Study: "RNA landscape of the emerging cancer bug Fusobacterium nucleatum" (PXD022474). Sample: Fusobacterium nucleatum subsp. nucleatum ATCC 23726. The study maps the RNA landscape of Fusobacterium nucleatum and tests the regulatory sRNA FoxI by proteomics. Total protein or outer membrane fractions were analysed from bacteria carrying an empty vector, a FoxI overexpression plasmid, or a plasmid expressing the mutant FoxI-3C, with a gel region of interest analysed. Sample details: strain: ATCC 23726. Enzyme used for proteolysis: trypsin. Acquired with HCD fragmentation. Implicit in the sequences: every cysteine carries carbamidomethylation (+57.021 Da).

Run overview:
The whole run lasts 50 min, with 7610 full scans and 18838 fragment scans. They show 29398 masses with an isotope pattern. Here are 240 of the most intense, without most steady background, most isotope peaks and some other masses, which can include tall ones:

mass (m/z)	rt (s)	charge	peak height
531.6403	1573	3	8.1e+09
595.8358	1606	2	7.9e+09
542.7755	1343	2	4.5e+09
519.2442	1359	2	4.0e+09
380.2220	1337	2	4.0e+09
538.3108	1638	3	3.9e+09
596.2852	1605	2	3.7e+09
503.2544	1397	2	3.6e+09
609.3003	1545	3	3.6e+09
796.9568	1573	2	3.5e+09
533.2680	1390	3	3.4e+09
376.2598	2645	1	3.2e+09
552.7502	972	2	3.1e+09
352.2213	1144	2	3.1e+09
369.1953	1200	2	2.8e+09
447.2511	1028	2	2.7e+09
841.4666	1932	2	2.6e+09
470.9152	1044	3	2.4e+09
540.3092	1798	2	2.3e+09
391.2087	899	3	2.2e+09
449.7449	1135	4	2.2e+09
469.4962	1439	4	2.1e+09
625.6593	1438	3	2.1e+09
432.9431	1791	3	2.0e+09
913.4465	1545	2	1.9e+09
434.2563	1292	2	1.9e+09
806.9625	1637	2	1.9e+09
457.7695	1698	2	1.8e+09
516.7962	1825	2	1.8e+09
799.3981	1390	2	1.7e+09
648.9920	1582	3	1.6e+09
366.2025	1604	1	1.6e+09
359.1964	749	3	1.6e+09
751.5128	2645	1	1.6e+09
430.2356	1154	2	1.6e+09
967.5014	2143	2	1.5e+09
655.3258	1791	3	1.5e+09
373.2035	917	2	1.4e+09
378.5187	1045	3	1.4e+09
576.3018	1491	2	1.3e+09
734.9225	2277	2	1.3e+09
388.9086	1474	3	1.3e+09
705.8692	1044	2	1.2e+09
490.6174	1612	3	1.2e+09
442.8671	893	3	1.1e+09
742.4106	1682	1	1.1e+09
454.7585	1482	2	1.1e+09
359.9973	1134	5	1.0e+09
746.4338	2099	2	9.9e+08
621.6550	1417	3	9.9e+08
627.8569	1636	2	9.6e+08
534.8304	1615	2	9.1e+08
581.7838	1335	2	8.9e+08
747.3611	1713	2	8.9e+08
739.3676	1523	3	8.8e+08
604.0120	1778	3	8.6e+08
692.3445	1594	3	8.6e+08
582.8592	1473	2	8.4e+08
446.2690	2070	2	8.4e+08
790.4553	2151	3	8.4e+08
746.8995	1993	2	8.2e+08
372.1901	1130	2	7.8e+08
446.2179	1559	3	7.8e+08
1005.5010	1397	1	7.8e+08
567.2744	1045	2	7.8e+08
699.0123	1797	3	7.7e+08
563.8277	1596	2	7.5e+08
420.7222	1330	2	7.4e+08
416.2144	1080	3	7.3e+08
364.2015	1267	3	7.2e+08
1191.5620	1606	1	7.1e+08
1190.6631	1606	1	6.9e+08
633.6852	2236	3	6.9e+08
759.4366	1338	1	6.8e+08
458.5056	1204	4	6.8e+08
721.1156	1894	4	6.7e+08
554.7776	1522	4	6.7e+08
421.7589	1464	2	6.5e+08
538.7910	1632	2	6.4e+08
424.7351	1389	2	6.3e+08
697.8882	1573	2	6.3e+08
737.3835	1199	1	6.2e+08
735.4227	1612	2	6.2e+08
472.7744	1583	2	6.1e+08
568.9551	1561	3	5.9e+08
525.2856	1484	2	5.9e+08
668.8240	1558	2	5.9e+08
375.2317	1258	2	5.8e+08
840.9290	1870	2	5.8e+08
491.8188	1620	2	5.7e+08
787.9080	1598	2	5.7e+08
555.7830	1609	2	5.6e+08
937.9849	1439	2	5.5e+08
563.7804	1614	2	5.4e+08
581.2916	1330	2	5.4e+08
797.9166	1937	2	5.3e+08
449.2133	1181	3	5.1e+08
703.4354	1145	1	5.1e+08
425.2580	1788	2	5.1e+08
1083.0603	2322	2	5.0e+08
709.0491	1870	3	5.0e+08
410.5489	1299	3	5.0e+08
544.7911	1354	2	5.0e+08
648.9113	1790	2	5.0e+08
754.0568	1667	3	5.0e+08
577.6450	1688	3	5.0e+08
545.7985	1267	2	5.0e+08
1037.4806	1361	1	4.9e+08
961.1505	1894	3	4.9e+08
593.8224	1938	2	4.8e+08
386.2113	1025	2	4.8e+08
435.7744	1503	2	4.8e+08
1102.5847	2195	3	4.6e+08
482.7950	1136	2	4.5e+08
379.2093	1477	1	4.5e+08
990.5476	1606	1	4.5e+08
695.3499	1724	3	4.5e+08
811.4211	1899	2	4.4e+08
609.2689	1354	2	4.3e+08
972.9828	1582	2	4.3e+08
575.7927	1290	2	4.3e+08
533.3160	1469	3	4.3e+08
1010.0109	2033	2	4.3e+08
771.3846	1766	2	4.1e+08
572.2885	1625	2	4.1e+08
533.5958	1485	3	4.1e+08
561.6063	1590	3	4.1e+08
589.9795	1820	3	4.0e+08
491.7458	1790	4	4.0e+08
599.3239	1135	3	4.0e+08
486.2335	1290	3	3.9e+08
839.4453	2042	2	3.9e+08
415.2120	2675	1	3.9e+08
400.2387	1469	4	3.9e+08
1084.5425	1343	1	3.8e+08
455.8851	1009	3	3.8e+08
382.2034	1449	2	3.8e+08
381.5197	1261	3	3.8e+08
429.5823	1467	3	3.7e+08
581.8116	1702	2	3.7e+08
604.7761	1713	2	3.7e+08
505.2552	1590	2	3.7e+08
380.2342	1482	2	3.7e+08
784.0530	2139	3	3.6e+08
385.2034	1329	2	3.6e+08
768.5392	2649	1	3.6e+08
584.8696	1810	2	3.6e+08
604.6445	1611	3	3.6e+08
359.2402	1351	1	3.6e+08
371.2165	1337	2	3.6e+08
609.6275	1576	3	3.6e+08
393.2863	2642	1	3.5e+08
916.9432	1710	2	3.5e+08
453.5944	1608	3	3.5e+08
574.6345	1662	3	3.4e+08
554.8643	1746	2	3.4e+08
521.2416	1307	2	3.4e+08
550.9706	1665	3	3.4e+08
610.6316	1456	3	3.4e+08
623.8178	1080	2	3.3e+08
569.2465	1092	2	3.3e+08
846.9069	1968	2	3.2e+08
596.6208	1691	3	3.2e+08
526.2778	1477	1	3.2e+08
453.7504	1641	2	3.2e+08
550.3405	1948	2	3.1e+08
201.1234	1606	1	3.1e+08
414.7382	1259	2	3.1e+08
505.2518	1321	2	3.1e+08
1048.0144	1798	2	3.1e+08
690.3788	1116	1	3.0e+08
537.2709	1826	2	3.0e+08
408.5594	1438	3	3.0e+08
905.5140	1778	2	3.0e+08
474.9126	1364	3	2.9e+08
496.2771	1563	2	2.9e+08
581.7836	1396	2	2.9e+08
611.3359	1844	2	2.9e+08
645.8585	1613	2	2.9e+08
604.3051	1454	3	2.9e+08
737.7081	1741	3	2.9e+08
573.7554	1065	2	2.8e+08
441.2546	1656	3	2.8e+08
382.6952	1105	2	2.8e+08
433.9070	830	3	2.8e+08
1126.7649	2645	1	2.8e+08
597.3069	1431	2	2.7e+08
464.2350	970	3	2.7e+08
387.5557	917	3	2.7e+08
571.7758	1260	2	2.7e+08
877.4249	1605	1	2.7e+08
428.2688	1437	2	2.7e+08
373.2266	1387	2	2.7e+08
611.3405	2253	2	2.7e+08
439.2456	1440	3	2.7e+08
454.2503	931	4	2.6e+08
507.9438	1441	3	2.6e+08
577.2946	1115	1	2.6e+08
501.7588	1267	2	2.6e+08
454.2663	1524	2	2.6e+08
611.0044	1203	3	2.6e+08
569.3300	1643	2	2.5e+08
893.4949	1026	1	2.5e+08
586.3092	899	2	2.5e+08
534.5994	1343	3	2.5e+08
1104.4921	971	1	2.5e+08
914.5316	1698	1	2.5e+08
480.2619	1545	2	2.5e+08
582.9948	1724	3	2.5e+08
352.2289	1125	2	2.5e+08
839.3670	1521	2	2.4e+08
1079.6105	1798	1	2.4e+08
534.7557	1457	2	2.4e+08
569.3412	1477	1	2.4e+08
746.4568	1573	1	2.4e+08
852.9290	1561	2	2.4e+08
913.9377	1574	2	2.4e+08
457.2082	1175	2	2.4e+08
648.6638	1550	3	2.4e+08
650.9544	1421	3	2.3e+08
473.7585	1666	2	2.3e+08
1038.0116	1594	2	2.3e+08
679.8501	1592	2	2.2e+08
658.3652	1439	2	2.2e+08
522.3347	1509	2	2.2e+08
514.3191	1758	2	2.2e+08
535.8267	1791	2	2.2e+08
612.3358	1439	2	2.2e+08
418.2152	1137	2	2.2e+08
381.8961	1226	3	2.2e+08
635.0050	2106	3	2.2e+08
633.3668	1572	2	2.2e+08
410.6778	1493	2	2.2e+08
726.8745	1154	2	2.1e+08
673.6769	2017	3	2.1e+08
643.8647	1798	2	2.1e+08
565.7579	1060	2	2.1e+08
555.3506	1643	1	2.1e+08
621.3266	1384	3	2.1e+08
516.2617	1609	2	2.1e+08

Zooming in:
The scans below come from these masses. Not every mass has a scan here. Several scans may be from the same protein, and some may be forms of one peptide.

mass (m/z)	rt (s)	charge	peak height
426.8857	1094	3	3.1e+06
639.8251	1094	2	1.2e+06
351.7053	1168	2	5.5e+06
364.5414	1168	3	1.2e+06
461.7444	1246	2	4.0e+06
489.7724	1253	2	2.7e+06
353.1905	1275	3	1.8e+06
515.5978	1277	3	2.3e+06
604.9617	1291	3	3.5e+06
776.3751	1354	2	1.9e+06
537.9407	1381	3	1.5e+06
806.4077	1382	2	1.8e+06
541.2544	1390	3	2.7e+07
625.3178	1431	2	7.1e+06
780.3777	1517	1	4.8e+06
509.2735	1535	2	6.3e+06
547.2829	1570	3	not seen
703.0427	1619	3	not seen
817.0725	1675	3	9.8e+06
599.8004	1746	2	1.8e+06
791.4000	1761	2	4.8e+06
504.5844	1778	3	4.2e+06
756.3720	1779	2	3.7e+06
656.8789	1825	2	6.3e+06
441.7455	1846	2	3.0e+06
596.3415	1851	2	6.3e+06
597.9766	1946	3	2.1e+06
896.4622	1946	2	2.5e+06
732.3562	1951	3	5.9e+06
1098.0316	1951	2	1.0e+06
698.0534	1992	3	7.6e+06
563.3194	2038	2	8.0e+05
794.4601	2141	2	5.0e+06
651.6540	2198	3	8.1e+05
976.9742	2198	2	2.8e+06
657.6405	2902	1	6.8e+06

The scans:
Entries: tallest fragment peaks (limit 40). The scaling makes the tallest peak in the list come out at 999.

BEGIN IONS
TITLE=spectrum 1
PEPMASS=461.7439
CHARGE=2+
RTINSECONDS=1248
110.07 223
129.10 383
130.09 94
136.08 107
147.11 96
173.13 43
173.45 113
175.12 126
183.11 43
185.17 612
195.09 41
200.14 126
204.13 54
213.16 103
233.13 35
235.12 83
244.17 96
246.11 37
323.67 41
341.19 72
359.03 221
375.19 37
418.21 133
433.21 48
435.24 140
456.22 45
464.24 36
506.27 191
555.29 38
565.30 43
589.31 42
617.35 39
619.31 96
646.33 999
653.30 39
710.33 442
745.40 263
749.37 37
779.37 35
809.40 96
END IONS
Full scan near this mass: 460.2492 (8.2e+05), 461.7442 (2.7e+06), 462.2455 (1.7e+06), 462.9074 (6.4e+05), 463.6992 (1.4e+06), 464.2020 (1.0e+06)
ID: IVGM[+15.9949]APYR (99%)
From: Efflux ABC transporter, permease protein (HMPREF0397_0848, D5RCB3)
Fragment annotation:
175.12  y1
435.24  y3
506.27  y4
653.30  y5
710.33  y6
809.40  y7
213.16  b2
418.21  y3-NH3
589.31  y5-CH4SO
646.33  y6-CH4SO
745.40  y7-CH4SO
185.17  a2
136.08  immonium Y

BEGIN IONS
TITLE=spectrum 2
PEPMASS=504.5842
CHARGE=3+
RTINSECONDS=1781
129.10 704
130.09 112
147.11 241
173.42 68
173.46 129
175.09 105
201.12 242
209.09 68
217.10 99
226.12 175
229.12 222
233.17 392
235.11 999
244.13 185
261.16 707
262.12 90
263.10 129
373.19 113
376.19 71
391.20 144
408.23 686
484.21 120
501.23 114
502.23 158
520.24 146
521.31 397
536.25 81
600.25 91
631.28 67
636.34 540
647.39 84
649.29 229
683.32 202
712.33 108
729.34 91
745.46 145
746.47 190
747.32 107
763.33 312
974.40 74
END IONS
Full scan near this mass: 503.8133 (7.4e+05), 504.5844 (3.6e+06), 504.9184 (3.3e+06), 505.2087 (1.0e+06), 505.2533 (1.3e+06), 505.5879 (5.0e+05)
ID: DFKEENLDIFNK (99%)
From: Release factor glutamine methyltransferase (prmC, D5RBT7)
Fragment annotation:
147.11  y1
261.16  y2
408.23  y3
521.31  y4
636.34  y5
263.10  b2
391.20  b3
520.24  b4
649.29  b5
763.33  b6
683.32  b11(2+)
129.10  y1-H2O
130.09  y1-NH3
244.13  y2-NH3
373.19  b3-H2O
502.23  b4-H2O
631.28  b5-H2O
974.40  b8-NH3
235.11  a2
201.12  LD-CO internal
229.12  LD internal
262.12  FN internal
376.19  DIF internal
501.23  KEEN internal

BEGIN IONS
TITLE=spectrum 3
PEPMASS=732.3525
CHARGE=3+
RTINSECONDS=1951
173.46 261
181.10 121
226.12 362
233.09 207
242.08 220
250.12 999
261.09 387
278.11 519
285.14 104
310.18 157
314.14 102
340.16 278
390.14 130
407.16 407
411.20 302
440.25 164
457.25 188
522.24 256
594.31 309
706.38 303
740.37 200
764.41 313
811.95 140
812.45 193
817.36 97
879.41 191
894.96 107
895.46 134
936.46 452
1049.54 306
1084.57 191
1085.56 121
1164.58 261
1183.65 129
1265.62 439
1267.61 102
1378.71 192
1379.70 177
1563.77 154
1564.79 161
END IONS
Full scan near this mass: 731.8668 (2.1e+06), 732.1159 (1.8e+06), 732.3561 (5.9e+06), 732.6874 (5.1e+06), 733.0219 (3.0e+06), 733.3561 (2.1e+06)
ID: NYEPQNALTDLGDGLHFYK (99%)
From: Release factor glutamine methyltransferase (prmC, D5RBT7)
Fragment annotation:
310.18  y2
457.25  y3
594.31  y4
764.41  y6
936.46  y8
1049.54  y9
1164.58  y10
1265.62  y11
1378.71  y12
1563.77  y14
894.96  y16(2+)
278.11  b2
407.16  b3
817.36  b7
261.09  b2-NH3
390.14  b3-NH3
250.12  a2
226.12  PQ internal
285.14  HF internal
340.16  PQN internal
411.20  PQNA internal
895.46  y16(2+) M+1
1564.79  y14 M+1

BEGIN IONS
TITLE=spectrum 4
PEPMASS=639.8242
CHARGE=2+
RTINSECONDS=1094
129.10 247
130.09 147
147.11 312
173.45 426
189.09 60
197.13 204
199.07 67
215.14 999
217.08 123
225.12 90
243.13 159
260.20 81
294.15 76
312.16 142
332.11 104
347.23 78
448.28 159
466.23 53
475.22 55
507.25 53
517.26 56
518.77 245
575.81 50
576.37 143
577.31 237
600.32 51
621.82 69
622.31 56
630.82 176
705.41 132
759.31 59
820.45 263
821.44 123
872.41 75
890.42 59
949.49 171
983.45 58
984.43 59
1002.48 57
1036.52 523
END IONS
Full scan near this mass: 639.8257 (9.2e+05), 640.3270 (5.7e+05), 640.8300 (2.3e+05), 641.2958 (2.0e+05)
ID: ELSEDEKTSIK (99%)
From: Release factor glutamine methyltransferase (prmC, D5RBT7)
Fragment annotation:
147.11  y1
260.20  y2
347.23  y3
448.28  y4
576.37  y5
705.41  y6
820.45  y7
949.49  y8
1036.52  y9
518.77  y9(2+)
243.13  b2
129.10  y1-H2O
130.09  y1-NH3
466.23  y8-H2O(2+)
225.12  b2-H2O
312.16  b3-H2O
215.14  a2
630.82  prec-H2O(2+)
189.09  TS internal
199.07  SE-H2O internal
217.08  SE internal
332.11  SED internal

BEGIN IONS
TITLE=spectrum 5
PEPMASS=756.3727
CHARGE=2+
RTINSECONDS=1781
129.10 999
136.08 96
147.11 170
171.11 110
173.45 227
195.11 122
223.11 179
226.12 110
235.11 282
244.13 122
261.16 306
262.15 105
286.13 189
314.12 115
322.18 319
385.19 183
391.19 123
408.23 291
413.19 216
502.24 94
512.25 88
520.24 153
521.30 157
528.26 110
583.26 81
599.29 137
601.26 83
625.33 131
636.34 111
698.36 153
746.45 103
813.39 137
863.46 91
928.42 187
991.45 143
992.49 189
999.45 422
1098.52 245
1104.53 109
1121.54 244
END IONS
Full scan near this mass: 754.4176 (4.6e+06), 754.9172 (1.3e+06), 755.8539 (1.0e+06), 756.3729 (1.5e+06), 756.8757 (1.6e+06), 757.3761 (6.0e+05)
The same neutral mass as scan 2, in a different charge state and at about the same time. Recurring here: scan 2's b3, b4, y1, y2, y3, y4 and y5.
ID: DFKEENLDIFNK (99%)
From: Release factor glutamine methyltransferase (prmC, D5RBT7)
Fragment annotation:
147.11  y1
261.16  y2
408.23  y3
521.30  y4
636.34  y5
863.46  y7
992.49  y8
1121.54  y9
625.33  y10(2+)
391.19  b3
520.24  b4
991.45  b8
1104.53  b9
129.10  y1-H2O
244.13  y2-NH3
502.24  b4-H2O
235.11  a2

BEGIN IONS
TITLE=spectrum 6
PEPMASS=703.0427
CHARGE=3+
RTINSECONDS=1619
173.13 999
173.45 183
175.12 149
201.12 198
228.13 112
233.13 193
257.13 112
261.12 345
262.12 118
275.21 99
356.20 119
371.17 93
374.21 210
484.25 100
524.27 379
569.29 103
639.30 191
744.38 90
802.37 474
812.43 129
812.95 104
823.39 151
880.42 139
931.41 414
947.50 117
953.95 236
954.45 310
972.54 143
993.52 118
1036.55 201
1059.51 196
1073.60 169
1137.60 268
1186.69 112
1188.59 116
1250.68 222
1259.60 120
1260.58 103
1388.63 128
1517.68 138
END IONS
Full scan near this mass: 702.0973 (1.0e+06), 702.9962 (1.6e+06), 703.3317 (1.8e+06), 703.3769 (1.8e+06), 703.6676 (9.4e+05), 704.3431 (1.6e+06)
ID: INQQPYILTGTDM[+15.9949]IEVKK (90%)
From: Efflux ABC transporter, permease protein (HMPREF0397_0848, D5RCB3)
Fragment annotation:
275.21  y2
1036.55  y9
1137.60  y10
569.29  y10(2+)
1250.68  y11
812.43  y14(2+)
228.13  b2
356.20  b3
484.25  b4
744.38  b6
972.54  y9-CH4SO

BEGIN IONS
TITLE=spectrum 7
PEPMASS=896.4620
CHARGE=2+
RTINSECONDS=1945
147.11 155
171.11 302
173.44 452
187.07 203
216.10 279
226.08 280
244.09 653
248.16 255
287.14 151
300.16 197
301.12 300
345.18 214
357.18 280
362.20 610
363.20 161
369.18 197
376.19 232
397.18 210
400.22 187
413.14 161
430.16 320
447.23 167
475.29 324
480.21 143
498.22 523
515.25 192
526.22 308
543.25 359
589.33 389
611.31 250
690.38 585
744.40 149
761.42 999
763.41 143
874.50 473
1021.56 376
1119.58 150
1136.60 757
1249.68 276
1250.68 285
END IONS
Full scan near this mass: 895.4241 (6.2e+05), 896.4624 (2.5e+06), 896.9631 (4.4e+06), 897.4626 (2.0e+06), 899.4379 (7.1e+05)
ID: IGENEIDFIATNINTK (99%)
From: ATPase (HMPREF0397_0315, D5RAT0)
Fragment annotation:
147.11  y1
248.16  y2
362.20  y3
475.29  y4
589.33  y5
690.38  y6
761.42  y7
874.50  y8
1021.56  y9
1136.60  y10
1249.68  y11
171.11  b2
300.16  b3
543.25  b5
345.18  y3-NH3
744.40  y7-NH3
1119.58  y10-NH3
397.18  b4-NH3
515.25  a5
187.07  GE internal
216.10  TN internal
226.08  EN-H2O internal
244.09  EN internal
287.14  ATN internal
301.12  GEN internal
357.18  NEI internal
376.19  IDF internal
400.22  IATN internal
430.16  GENE internal
1250.68  y11 M+1

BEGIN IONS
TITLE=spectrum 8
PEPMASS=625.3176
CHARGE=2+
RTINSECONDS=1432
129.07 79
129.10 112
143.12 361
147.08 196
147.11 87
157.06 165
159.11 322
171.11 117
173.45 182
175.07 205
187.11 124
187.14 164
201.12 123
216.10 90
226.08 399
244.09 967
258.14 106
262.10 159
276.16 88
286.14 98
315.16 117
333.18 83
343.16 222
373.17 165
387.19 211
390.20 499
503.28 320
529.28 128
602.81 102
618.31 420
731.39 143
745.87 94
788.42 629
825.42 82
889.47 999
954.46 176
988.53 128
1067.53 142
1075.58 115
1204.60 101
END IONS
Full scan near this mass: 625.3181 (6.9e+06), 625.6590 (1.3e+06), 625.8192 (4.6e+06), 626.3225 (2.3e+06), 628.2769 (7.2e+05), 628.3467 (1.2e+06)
ID: SSSVTGIDINEK (99%)
From: Release factor glutamine methyltransferase (prmC, D5RBT7)
Fragment annotation:
147.11  y1
276.16  y2
390.20  y3
503.28  y4
618.31  y5
731.39  y6
788.42  y7
889.47  y8
988.53  y9
175.07  b2
262.10  b3
129.10  y1-H2O
258.14  y2-H2O
373.17  y3-NH3
529.28  y10-H2O(2+)
157.06  b2-H2O
244.09  b3-H2O
343.16  b4-H2O
147.08  a2
143.12  GI-CO internal
159.11  SV-CO internal
171.11  GI internal
187.11  SV internal
201.12  VT internal
286.14  GID internal
387.19  TGID internal

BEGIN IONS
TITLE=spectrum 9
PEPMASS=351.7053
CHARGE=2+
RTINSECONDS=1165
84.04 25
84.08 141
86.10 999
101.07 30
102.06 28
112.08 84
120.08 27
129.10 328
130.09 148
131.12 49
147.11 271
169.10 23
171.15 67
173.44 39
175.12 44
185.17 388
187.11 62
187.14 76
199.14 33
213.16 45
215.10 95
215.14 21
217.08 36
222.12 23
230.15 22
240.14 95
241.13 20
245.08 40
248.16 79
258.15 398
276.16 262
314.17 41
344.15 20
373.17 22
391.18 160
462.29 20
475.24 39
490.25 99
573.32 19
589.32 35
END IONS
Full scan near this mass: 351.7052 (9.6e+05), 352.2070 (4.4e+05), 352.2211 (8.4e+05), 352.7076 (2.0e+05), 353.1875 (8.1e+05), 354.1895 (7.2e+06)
ID: no peptide assigned

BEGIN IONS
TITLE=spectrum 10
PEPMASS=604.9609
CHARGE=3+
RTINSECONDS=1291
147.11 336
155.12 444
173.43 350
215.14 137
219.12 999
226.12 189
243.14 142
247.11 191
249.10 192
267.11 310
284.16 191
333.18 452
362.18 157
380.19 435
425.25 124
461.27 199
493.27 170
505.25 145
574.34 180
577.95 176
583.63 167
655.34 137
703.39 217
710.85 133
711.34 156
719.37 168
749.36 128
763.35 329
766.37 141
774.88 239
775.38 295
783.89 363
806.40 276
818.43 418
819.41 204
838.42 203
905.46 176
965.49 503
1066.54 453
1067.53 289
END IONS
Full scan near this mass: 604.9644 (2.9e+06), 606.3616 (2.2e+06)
ID: M[+15.9949]VEENKTFDELKGEK (99%)
From: Release factor glutamine methyltransferase (prmC, D5RBT7)
Fragment annotation:
147.11  y1
333.18  y3
461.27  y4
703.39  y6
818.43  y7
965.49  y8
1066.54  y9
719.37  y12(2+)
783.89  y13(2+)
247.11  b2
710.85  y12-NH3(2+)
774.88  y13-H2O(2+)
775.38  y13-NH3(2+)
219.12  a2
583.63  prec-CH4SO(3+)
243.14  NK internal

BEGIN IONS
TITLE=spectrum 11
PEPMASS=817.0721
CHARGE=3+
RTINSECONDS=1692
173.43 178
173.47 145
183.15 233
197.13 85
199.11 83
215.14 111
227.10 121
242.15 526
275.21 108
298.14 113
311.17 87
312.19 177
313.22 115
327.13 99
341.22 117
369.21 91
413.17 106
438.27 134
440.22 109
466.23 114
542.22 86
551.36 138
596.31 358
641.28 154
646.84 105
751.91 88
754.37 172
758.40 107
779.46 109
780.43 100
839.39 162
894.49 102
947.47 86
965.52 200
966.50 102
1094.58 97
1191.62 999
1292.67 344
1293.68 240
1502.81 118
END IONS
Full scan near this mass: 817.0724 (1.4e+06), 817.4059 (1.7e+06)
ID: unknown

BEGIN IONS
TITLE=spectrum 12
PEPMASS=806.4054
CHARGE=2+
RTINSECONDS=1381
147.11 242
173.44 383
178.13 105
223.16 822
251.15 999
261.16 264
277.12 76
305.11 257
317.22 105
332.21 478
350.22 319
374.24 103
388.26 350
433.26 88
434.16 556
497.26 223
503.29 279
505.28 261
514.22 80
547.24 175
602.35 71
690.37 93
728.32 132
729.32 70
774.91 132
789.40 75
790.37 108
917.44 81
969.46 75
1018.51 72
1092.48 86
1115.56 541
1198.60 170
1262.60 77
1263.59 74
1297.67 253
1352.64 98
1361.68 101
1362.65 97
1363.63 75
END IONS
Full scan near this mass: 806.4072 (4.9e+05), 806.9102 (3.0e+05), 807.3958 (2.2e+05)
ID: HLVM[+15.9949]PTGEEVDAGIK (99%)
From: Efflux ABC transporter, permease protein (HMPREF0397_0849, D5RCB4)
Fragment annotation:
147.11  y1
317.22  y3
388.26  y4
503.29  y5
602.35  y6
1018.51  y10
1115.56  y11
1262.60  y12
1361.68  y13
251.15  b2
350.22  b3
497.26  b4
1352.64  b13
1198.60  y12-CH4SO
1297.67  y13-CH4SO
332.21  b3-H2O
433.26  b4-CH4SO
223.16  a2
514.22  PTGEE internal

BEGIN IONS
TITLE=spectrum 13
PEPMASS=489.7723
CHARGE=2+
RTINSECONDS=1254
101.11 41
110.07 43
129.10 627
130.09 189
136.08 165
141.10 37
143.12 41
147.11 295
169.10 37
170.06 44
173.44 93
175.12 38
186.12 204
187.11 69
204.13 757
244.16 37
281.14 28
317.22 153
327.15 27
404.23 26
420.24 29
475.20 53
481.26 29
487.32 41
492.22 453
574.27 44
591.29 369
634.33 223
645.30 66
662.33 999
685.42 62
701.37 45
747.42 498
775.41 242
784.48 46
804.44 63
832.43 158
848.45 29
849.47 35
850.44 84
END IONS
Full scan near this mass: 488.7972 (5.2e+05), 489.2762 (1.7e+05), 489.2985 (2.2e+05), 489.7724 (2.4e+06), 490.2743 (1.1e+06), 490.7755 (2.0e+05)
ID: RGYDVAIGK (99%)
From: ATPase (HMPREF0397_0315, D5RAT0)
Fragment annotation:
147.11  y1
204.13  y2
317.22  y3
487.32  y5
244.16  y5(2+)
492.22  b4
591.29  b5
662.33  b6
775.41  b7
832.43  b8
129.10  y1-H2O
130.09  y1-NH3
186.12  y2-H2O
187.11  y2-NH3
804.44  y8-H2O
475.20  b4-NH3
574.27  b5-NH3
645.30  b6-NH3
634.33  a6
747.42  a7
481.26  prec-NH3(2+)
101.11  immonium K
136.08  immonium Y

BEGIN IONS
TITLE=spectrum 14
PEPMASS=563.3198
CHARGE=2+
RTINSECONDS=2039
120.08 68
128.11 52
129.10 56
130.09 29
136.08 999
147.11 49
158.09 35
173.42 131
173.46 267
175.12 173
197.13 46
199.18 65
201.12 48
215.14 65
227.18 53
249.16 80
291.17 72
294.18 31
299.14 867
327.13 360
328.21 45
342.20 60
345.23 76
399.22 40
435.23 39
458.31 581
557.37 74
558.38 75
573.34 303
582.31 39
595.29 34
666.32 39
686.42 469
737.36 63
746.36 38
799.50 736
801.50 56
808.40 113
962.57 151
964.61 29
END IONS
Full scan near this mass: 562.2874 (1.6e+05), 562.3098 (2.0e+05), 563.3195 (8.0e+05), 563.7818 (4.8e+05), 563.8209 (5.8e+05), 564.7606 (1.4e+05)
ID: YYIIDIGLR (99%)
From: ATPase (HMPREF0397_0315, D5RAT0)
Fragment annotation:
175.12  y1
345.23  y3
458.31  y4
573.34  y5
686.42  y6
799.50  y7
962.57  y8
327.13  b2
158.09  y1-NH3
299.14  a2
199.18  II-CO internal
227.18  II internal
342.20  IID internal
399.22  IDIG internal
136.08  immonium Y

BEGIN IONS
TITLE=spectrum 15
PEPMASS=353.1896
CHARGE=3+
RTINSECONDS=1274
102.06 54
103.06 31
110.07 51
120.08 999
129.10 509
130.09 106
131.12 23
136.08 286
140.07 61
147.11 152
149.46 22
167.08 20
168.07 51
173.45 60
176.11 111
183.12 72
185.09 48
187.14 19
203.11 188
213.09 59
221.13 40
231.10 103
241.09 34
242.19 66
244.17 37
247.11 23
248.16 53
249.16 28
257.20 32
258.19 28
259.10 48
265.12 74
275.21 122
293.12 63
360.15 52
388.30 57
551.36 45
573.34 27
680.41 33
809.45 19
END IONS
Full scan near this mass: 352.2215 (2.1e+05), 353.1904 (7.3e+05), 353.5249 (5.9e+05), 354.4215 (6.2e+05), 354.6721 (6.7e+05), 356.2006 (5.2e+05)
ID: FTEEYLKK (95%)
From: Release factor glutamine methyltransferase (prmC, D5RBT7)
Fragment annotation:
147.11  y1
275.21  y2
388.30  y3
551.36  y4
680.41  y5
809.45  y6
129.10  y1-H2O
130.09  y1-NH3
257.20  y2-H2O
258.19  y2-NH3
221.13  a2
203.11  TE-CO internal
213.09  TE-H2O internal
231.10  TE internal
241.09  EE-H2O internal
242.19  LK internal
259.10  EE internal
265.12  EY-CO internal
293.12  EY internal
102.06  immonium E
120.08  immonium F
136.08  immonium Y

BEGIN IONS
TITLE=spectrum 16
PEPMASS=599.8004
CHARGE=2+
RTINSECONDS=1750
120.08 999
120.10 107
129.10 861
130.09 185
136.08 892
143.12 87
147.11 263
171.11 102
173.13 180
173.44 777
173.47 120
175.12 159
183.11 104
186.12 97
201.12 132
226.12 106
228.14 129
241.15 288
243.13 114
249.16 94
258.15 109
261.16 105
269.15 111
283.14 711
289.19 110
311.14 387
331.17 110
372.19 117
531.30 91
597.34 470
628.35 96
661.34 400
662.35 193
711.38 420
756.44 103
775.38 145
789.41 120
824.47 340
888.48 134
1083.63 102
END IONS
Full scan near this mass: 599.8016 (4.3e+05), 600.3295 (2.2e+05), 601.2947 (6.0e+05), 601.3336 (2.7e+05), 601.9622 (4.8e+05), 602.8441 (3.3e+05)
ID: FYINPIEM[+15.9949]R (70%); else anything else (30%)
From: Phosphoribosylformylglycinamidine synthase (purL, D5RA32), if the peptide is right
Fragment annotation:
175.12  y1
661.34  y5
331.17  y5(2+)
775.38  y6
888.48  y7
311.14  b2
597.34  y5-CH4SO
711.38  y6-CH4SO
824.47  y7-CH4SO
283.14  a2
120.08  immonium F
136.08  immonium Y

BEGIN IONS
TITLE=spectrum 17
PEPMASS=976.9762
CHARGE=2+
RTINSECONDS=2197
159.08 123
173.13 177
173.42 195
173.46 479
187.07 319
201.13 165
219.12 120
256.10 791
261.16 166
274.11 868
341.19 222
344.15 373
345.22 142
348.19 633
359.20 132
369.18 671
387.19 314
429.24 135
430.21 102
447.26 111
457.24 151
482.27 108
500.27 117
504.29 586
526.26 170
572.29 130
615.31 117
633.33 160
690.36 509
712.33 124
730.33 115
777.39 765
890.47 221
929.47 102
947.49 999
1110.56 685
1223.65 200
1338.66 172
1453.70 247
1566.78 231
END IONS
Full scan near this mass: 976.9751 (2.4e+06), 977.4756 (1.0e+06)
ID: DASILDDLYGLSGEGVSNK (99%)
From: Efflux ABC transporter, permease protein (HMPREF0397_0849, D5RCB4)
Fragment annotation:
261.16  y2
348.19  y3
447.26  y4
504.29  y5
633.33  y6
690.36  y7
777.39  y8
890.47  y9
947.49  y10
1110.56  y11
1223.65  y12
1338.66  y13
1453.70  y14
1566.78  y15
187.07  b2
274.11  b3
387.19  b4
500.27  b5
730.33  b7
615.31  y6-H2O
256.10  b3-H2O
369.18  b4-H2O
482.27  b5-H2O
712.33  b7-H2O
159.08  a2
359.20  a4
173.13  SI-CO internal
201.13  SI internal
344.15  LDD internal
429.24  SILD internal
457.24  ILDD internal

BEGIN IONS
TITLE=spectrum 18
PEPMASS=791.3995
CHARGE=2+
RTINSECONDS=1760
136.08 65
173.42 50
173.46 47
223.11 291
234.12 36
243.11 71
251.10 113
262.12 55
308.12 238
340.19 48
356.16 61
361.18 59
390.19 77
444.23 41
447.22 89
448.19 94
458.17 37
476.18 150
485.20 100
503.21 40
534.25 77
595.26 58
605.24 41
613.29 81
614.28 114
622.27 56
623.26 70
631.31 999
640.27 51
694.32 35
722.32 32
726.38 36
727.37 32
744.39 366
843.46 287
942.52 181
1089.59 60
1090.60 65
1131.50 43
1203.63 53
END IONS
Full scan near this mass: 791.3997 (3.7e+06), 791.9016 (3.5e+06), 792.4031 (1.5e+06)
ID: SYGANFVVLPSGNEK (99%)
From: Efflux ABC transporter, permease protein (HMPREF0397_0848, D5RCB3)
Fragment annotation:
447.22  y4
534.25  y5
631.31  y6
744.39  y7
843.46  y8
942.52  y9
1089.59  y10
1203.63  y11
251.10  b2
308.12  b3
640.27  b6
613.29  y6-H2O
614.28  y6-NH3
726.38  y7-H2O
727.37  y7-NH3
476.18  b5-NH3
622.27  b6-H2O
223.11  a2
234.12  NF-CO internal
243.11  GAN internal
262.12  NF internal
356.16  PSGN internal
485.20  PSGNE internal
136.08  immonium Y
1090.60  y10 M+1

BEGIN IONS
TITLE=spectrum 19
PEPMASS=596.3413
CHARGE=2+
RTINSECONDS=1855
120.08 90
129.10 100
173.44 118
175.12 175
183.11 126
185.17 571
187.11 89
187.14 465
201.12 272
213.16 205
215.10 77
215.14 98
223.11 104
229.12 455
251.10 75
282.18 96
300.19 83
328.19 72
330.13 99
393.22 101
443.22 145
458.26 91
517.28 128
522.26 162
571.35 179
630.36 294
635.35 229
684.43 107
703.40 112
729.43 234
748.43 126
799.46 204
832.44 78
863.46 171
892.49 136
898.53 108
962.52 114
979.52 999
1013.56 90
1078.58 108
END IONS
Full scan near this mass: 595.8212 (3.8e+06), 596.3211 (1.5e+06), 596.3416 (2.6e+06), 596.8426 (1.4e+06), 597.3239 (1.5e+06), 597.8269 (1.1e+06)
ID: LVSYVLNLDR (99%)
From: Release factor glutamine methyltransferase (prmC, D5RBT7)
Fragment annotation:
175.12  y1
517.28  y4
630.36  y5
729.43  y6
892.49  y7
979.52  y8
1078.58  y9
213.16  b2
300.19  b3
282.18  b3-H2O
185.17  a2
187.11  VS internal
223.11  SY-CO internal
251.10  SY internal
Probable co-eluting peptide: LDVDIIEM[+15.9949]VK (2+, m/z 595.82): b2 229.12, b3 328.19, y3 393.22, b4 443.22, y4 522.26, y5 635.35, y6 748.43, y7 863.46, y8 962.52

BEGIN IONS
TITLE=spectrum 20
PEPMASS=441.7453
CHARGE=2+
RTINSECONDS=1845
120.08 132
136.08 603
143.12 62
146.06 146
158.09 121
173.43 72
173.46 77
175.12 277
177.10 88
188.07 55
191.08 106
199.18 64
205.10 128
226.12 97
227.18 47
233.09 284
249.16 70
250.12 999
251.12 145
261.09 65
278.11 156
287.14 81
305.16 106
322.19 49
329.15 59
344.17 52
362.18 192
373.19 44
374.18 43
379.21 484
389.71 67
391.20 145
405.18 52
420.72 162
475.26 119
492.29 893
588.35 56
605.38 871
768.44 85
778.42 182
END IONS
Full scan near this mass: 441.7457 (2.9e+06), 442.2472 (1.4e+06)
ID: NYLLGFR (99%)
From: ATPase (HMPREF0397_0315, D5RAT0)
Fragment annotation:
175.12  y1
322.19  y2
379.21  y3
492.29  y4
605.38  y5
768.44  y6
278.11  b2
391.20  b3
158.09  y1-NH3
305.16  y2-NH3
362.18  y3-NH3
475.26  y4-NH3
588.35  y5-NH3
261.09  b2-NH3
373.19  b3-H2O
374.18  b3-NH3
250.12  a2
177.10  GF-CO internal
199.18  LL-CO internal
205.10  GF internal
227.18  LL internal
120.08  immonium F
136.08  immonium Y

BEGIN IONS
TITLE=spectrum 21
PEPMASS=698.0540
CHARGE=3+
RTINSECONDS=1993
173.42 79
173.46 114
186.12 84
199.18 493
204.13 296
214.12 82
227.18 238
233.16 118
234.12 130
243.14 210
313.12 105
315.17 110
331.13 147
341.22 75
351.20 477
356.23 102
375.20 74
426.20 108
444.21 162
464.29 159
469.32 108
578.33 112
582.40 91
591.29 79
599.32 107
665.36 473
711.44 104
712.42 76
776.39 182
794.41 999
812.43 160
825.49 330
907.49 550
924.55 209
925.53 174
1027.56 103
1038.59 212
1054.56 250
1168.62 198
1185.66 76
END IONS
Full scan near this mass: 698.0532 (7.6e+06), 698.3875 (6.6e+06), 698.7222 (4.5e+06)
ID: ILNKIENVNFIESNLFGK (99%)
From: Release factor glutamine methyltransferase (prmC, D5RBT7)
Fragment annotation:
204.13  y2
351.20  y3
464.29  y4
578.33  y5
665.36  y6
794.41  y7
907.49  y8
1054.56  y9
812.43  y14(2+)
227.18  b2
341.22  b3
469.32  b4
582.40  b5
711.44  b6
356.23  b6(2+)
825.49  b7
924.55  b8
1038.59  b9
1185.66  b10
186.12  y2-H2O
776.39  y7-H2O
199.18  a2
214.12  NV internal
313.12  ESN-H2O internal
315.17  SNL internal
331.13  ESN internal
375.20  NFI internal
444.21  IESN internal

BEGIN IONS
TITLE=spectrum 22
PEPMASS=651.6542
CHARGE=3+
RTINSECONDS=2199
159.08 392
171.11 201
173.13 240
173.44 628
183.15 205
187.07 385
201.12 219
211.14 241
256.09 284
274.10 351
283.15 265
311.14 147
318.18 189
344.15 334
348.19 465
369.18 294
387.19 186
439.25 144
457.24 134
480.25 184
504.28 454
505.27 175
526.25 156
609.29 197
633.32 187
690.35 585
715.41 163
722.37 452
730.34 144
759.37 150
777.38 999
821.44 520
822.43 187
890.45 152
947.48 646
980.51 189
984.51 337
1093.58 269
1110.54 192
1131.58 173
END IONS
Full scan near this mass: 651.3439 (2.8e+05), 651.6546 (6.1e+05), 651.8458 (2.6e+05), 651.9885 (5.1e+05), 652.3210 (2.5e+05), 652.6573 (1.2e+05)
The same neutral mass as scan 17, at another charge and at about the same time. The peaks in common include scan 17's b4, y3, y5, y6, y7, y8, y10 and y11.
ID: DASILDDLYGLSGEGVSNK (99%)
From: Efflux ABC transporter, permease protein (HMPREF0397_0849, D5RCB4)
Fragment annotation:
348.19  y3
504.28  y5
633.32  y6
690.35  y7
777.38  y8
890.45  y9
947.48  y10
1110.54  y11
187.07  b2
274.10  b3
387.19  b4
759.37  y8-H2O
256.09  b3-H2O
369.18  b4-H2O
159.08  a2
171.11  GL internal
173.13  SI-CO internal
201.12  SI internal
344.15  LDD internal

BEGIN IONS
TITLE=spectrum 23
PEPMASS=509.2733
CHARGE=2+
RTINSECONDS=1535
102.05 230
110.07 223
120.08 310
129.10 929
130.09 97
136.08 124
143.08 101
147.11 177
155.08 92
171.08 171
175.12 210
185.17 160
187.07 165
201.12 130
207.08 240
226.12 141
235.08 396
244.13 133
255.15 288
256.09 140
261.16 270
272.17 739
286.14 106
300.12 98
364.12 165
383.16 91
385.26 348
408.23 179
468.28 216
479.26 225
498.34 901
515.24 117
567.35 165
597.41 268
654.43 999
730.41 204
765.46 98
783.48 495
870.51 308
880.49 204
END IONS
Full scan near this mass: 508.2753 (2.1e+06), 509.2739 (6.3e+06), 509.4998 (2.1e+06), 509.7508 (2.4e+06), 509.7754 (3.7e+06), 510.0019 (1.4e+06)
ID: M[+15.9949]SEGVLIPR (99%)
From: Release factor glutamine methyltransferase (prmC, D5RBT7)
Fragment annotation:
175.12  y1
272.17  y2
385.26  y3
498.34  y4
597.41  y5
654.43  y6
783.48  y7
870.51  y8
235.08  b2
364.12  b3
255.15  y2-NH3
765.46  y7-H2O
171.08  b2-CH4SO
300.12  b3-CH4SO
207.08  a2
187.07  EG internal
286.14  EGV internal
102.05  immonium E

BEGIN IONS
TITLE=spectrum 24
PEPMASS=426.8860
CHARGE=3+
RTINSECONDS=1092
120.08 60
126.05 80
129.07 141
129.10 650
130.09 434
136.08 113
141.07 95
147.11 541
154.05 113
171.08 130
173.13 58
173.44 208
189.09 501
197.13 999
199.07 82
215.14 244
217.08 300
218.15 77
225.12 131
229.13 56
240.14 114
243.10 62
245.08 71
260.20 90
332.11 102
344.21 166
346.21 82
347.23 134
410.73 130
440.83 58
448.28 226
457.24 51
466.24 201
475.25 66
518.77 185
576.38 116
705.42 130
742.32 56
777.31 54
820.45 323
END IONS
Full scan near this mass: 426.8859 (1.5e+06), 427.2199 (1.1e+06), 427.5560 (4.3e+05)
Same neutral mass as scan 4, in a different charge state and at about the same time. Shared peaks include that scan's y1, y2, y3, y4, y5, y6, y7 and y9(2+).
ID: ELSEDEKTSIK (99%)
From: Release factor glutamine methyltransferase (prmC, D5RBT7)
Fragment annotation:
147.11  y1
260.20  y2
347.23  y3
448.28  y4
576.38  y5
705.42  y6
820.45  y7
410.73  y7(2+)
475.25  y8(2+)
518.77  y9(2+)
129.10  y1-H2O
130.09  y1-NH3
344.21  y6-H2O(2+)
466.24  y8-H2O(2+)
225.12  b2-H2O
215.14  a2
171.08  TS-H2O internal
189.09  TS internal
199.07  SE-H2O internal
217.08  SE internal
245.08  ED internal
332.11  SED internal

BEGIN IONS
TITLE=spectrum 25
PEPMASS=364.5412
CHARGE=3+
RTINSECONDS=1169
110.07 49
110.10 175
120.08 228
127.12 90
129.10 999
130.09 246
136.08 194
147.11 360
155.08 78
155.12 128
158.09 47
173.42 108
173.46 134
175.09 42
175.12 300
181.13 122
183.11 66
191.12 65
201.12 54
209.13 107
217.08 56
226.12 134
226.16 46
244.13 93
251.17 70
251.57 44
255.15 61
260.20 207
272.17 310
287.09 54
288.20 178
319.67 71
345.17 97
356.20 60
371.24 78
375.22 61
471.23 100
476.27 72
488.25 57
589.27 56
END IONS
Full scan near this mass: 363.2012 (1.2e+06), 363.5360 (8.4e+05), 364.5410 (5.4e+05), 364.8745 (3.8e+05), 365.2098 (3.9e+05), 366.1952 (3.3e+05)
ID: no confident match

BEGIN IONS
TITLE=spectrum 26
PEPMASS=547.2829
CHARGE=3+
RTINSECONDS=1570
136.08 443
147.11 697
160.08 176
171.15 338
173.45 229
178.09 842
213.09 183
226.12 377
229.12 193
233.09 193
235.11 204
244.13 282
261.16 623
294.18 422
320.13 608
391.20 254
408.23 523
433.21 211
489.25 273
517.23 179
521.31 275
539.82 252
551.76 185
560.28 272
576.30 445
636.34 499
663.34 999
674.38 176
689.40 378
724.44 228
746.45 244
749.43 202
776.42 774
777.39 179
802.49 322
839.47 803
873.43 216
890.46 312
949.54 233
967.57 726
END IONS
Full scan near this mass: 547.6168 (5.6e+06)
Against scan 5, this peptide measures about 128.10 Da heavier. The peaks in common include that scan's y1, y2, y3, y4 and y5.
ID: KDFKEENLDIFNK (99%)
From: Release factor glutamine methyltransferase (prmC, D5RBT7)
Fragment annotation:
147.11  y1
261.16  y2
408.23  y3
521.31  y4
636.34  y5
749.43  y6
244.13  b2
391.20  b3
777.39  b6
560.28  b9(2+)
226.12  b2-H2O
551.76  b9-NH3(2+)

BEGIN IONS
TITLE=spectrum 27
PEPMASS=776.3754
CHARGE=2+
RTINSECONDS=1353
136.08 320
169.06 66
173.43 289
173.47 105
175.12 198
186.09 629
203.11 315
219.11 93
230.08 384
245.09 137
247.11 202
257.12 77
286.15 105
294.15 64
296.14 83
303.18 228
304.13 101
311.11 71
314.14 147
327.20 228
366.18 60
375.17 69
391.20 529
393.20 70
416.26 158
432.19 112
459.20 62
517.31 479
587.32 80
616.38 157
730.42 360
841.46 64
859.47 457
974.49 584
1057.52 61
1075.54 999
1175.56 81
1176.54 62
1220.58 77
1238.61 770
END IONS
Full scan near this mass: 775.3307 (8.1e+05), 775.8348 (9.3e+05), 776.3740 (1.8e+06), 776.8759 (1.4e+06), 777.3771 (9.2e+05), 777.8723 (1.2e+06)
ID: GAGQYTDENVTIQR (99%)
From: OmpA family protein (HMPREF0397_0908, D5RCH3)
Fragment annotation:
175.12  y1
303.18  y2
416.26  y3
517.31  y4
616.38  y5
730.42  y6
859.47  y7
974.49  y8
1075.54  y9
1238.61  y10
186.09  b3
314.14  b4
286.15  y2-NH3
841.46  y7-H2O
296.14  b4-H2O
459.20  b5-H2O
257.12  AGQ internal
136.08  immonium Y

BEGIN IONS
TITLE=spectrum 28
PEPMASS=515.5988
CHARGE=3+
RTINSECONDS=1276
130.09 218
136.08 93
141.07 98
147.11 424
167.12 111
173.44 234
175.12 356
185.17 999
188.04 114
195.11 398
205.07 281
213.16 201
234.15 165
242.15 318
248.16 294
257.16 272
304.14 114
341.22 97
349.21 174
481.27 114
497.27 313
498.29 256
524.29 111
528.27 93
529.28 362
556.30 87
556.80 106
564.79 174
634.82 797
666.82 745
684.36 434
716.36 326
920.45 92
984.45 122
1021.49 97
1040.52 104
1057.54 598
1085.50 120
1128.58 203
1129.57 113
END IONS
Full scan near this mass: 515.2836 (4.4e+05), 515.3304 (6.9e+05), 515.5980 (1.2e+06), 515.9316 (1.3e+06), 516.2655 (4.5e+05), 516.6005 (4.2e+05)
Relative to scan 1, this peptide measures about 622.30 Da heavier. Recurring here: scan 1's b2. Shifted by that mass: that scan's y3 to 1057.54 (y8 here), y4 to 1128.58 (y9 here).
ID: IVGM[+15.9949]APYRYETTK (99%)
From: Efflux ABC transporter, permease protein (HMPREF0397_0848, D5RCB3)
Fragment annotation:
147.11  y1
248.16  y2
349.21  y3
1057.54  y8
529.28  y8(2+)
1128.58  y9
564.79  y9(2+)
666.82  y11(2+)
716.36  y12(2+)
213.16  b2
130.09  y1-NH3
1040.52  y8-NH3
634.82  y11-CH4SO(2+)
684.36  y12-CH4SO(2+)
185.17  a2
205.07  GM[+15.9949] internal
304.14  VGM[+15.9949] internal
136.08  immonium Y

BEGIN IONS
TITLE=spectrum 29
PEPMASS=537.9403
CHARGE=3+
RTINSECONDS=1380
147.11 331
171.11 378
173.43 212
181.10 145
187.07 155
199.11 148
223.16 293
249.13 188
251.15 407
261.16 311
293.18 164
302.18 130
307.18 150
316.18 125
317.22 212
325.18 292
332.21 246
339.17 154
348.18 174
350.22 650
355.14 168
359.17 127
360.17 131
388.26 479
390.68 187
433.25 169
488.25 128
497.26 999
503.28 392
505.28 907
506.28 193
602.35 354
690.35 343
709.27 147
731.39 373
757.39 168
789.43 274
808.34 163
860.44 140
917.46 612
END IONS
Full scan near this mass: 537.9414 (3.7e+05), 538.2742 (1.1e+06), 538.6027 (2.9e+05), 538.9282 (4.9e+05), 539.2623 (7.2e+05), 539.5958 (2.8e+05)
Same neutral mass as scan 12, in a different charge state and at about the same time. Recurring here: that scan's b2, b3, b4, y1, y3, y4, y5 and y6.
ID: HLVM[+15.9949]PTGEEVDAGIK (99%)
From: Efflux ABC transporter, permease protein (HMPREF0397_0849, D5RCB4)
Fragment annotation:
147.11  y1
317.22  y3
388.26  y4
503.28  y5
602.35  y6
731.39  y7
860.44  y8
917.46  y9
251.15  b2
350.22  b3
497.26  b4
249.13  b4(2+)
348.18  b6(2+)
332.21  b3-H2O
339.17  b6-H2O(2+)
223.16  a2
171.11  GI internal
181.10  PT-H2O internal
187.07  GE internal
199.11  PT internal

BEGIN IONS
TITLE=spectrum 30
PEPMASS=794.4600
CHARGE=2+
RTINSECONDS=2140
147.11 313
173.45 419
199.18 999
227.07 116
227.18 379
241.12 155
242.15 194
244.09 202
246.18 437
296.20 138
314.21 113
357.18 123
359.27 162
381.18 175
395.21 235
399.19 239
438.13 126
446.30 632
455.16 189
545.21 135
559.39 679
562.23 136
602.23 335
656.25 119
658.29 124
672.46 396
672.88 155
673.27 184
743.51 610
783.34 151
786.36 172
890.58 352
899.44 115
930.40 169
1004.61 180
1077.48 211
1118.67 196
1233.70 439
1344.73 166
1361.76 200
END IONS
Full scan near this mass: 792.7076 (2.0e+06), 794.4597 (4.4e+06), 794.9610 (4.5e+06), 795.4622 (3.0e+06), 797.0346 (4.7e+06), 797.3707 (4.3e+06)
ID: ILQDNNFAILSIVK (99%)
From: Release factor glutamine methyltransferase (prmC, D5RBT7)
Fragment annotation:
147.11  y1
246.18  y2
359.27  y3
446.30  y4
559.39  y5
743.51  y7
890.58  y8
1004.61  y9
1118.67  y10
1233.70  y11
1361.76  y12
227.18  b2
1344.73  y12-NH3
672.88  y12-NH3(2+)
899.44  b8-NH3
199.18  a2
242.15  LQ internal
244.09  QD internal
296.20  ILS-H2O internal
314.21  ILS internal
357.18  LQD internal

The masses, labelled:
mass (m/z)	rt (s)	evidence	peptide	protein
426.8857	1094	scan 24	ELSEDEKTSIK	prmC
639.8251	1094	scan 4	ELSEDEKTSIK	prmC
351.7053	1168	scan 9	no label	-
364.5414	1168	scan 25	no label	-
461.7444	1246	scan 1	IVGM[+15.9949]APYR	Efflux ABC transporter, permease protein (D5RCB3)
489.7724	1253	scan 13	RGYDVAIGK	ATPase (D5RAT0)
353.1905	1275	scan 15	FTEEYLKK	prmC
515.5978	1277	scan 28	IVGM[+15.9949]APYRYETTK	Efflux ABC transporter, permease protein (D5RCB3)
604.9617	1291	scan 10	M[+15.9949]VEENKTFDELKGEK	prmC
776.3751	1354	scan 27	GAGQYTDENVTIQR	OmpA family protein (D5RCH3)
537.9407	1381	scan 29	HLVM[+15.9949]PTGEEVDAGIK	Efflux ABC transporter, permease protein (D5RCB4)
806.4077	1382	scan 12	HLVM[+15.9949]PTGEEVDAGIK	Efflux ABC transporter, permease protein (D5RCB4)
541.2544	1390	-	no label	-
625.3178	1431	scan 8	SSSVTGIDINEK	prmC
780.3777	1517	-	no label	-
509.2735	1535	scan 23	M[+15.9949]SEGVLIPR	prmC
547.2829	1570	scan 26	KDFKEENLDIFNK	prmC
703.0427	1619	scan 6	INQQPYILTGTDM[+15.9949]IEVKK	Efflux ABC transporter, permease protein (D5RCB3)
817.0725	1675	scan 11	no label	-
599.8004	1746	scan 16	FYINPIEM[+15.9949]R (uncertain)	purL, if the peptide is right
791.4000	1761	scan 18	SYGANFVVLPSGNEK	Efflux ABC transporter, permease protein (D5RCB3)
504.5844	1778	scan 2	DFKEENLDIFNK	prmC
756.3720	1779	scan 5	DFKEENLDIFNK	prmC
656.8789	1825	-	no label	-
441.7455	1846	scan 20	NYLLGFR	ATPase (D5RAT0)
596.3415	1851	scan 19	LVSYVLNLDR	prmC
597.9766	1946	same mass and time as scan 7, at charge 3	IGENEIDFIATNINTK	ATPase (D5RAT0)
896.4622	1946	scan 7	IGENEIDFIATNINTK	ATPase (D5RAT0)
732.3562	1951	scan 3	NYEPQNALTDLGDGLHFYK	prmC
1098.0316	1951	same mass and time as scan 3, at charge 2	NYEPQNALTDLGDGLHFYK	prmC
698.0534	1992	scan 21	ILNKIENVNFIESNLFGK	prmC
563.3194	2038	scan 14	YYIIDIGLR	ATPase (D5RAT0)
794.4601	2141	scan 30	ILQDNNFAILSIVK	prmC
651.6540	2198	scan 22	DASILDDLYGLSGEGVSNK	Efflux ABC transporter, permease protein (D5RCB4)
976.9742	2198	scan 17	DASILDDLYGLSGEGVSNK	Efflux ABC transporter, permease protein (D5RCB4)
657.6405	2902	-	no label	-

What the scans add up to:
- Scans 1, 6, 18 and 28: 4 peptides of Efflux ABC transporter, permease protein (HMPREF0397_0848, D5RCB3). These scans cover residues 56-70 and 88-118 of its 400 residues.
- Scans 2, 3, 4, 5, 8, 10, 15, 19, 21, 23, 24, 26 and 30: 11 peptides of Release factor glutamine methyltransferase (prmC, D5RBT7). These scans cover residues 9-16, 29-38, 48-58, 64-91, 169-177, 219-230, 240-257, 288-306 and 337-350 of its 383 residues.
- Scans 7, 13, 14 and 20: 4 peptides of ATPase (HMPREF0397_0315, D5RAT0). These scans cover residues 318-333 and 352-376 of its 438 residues.
- Scans 12, 17, 22 and 29: 2 peptides of Efflux ABC transporter, permease protein (HMPREF0397_0849, D5RCB4). These scans cover residues 62-80 and 129-143 of its 426 residues.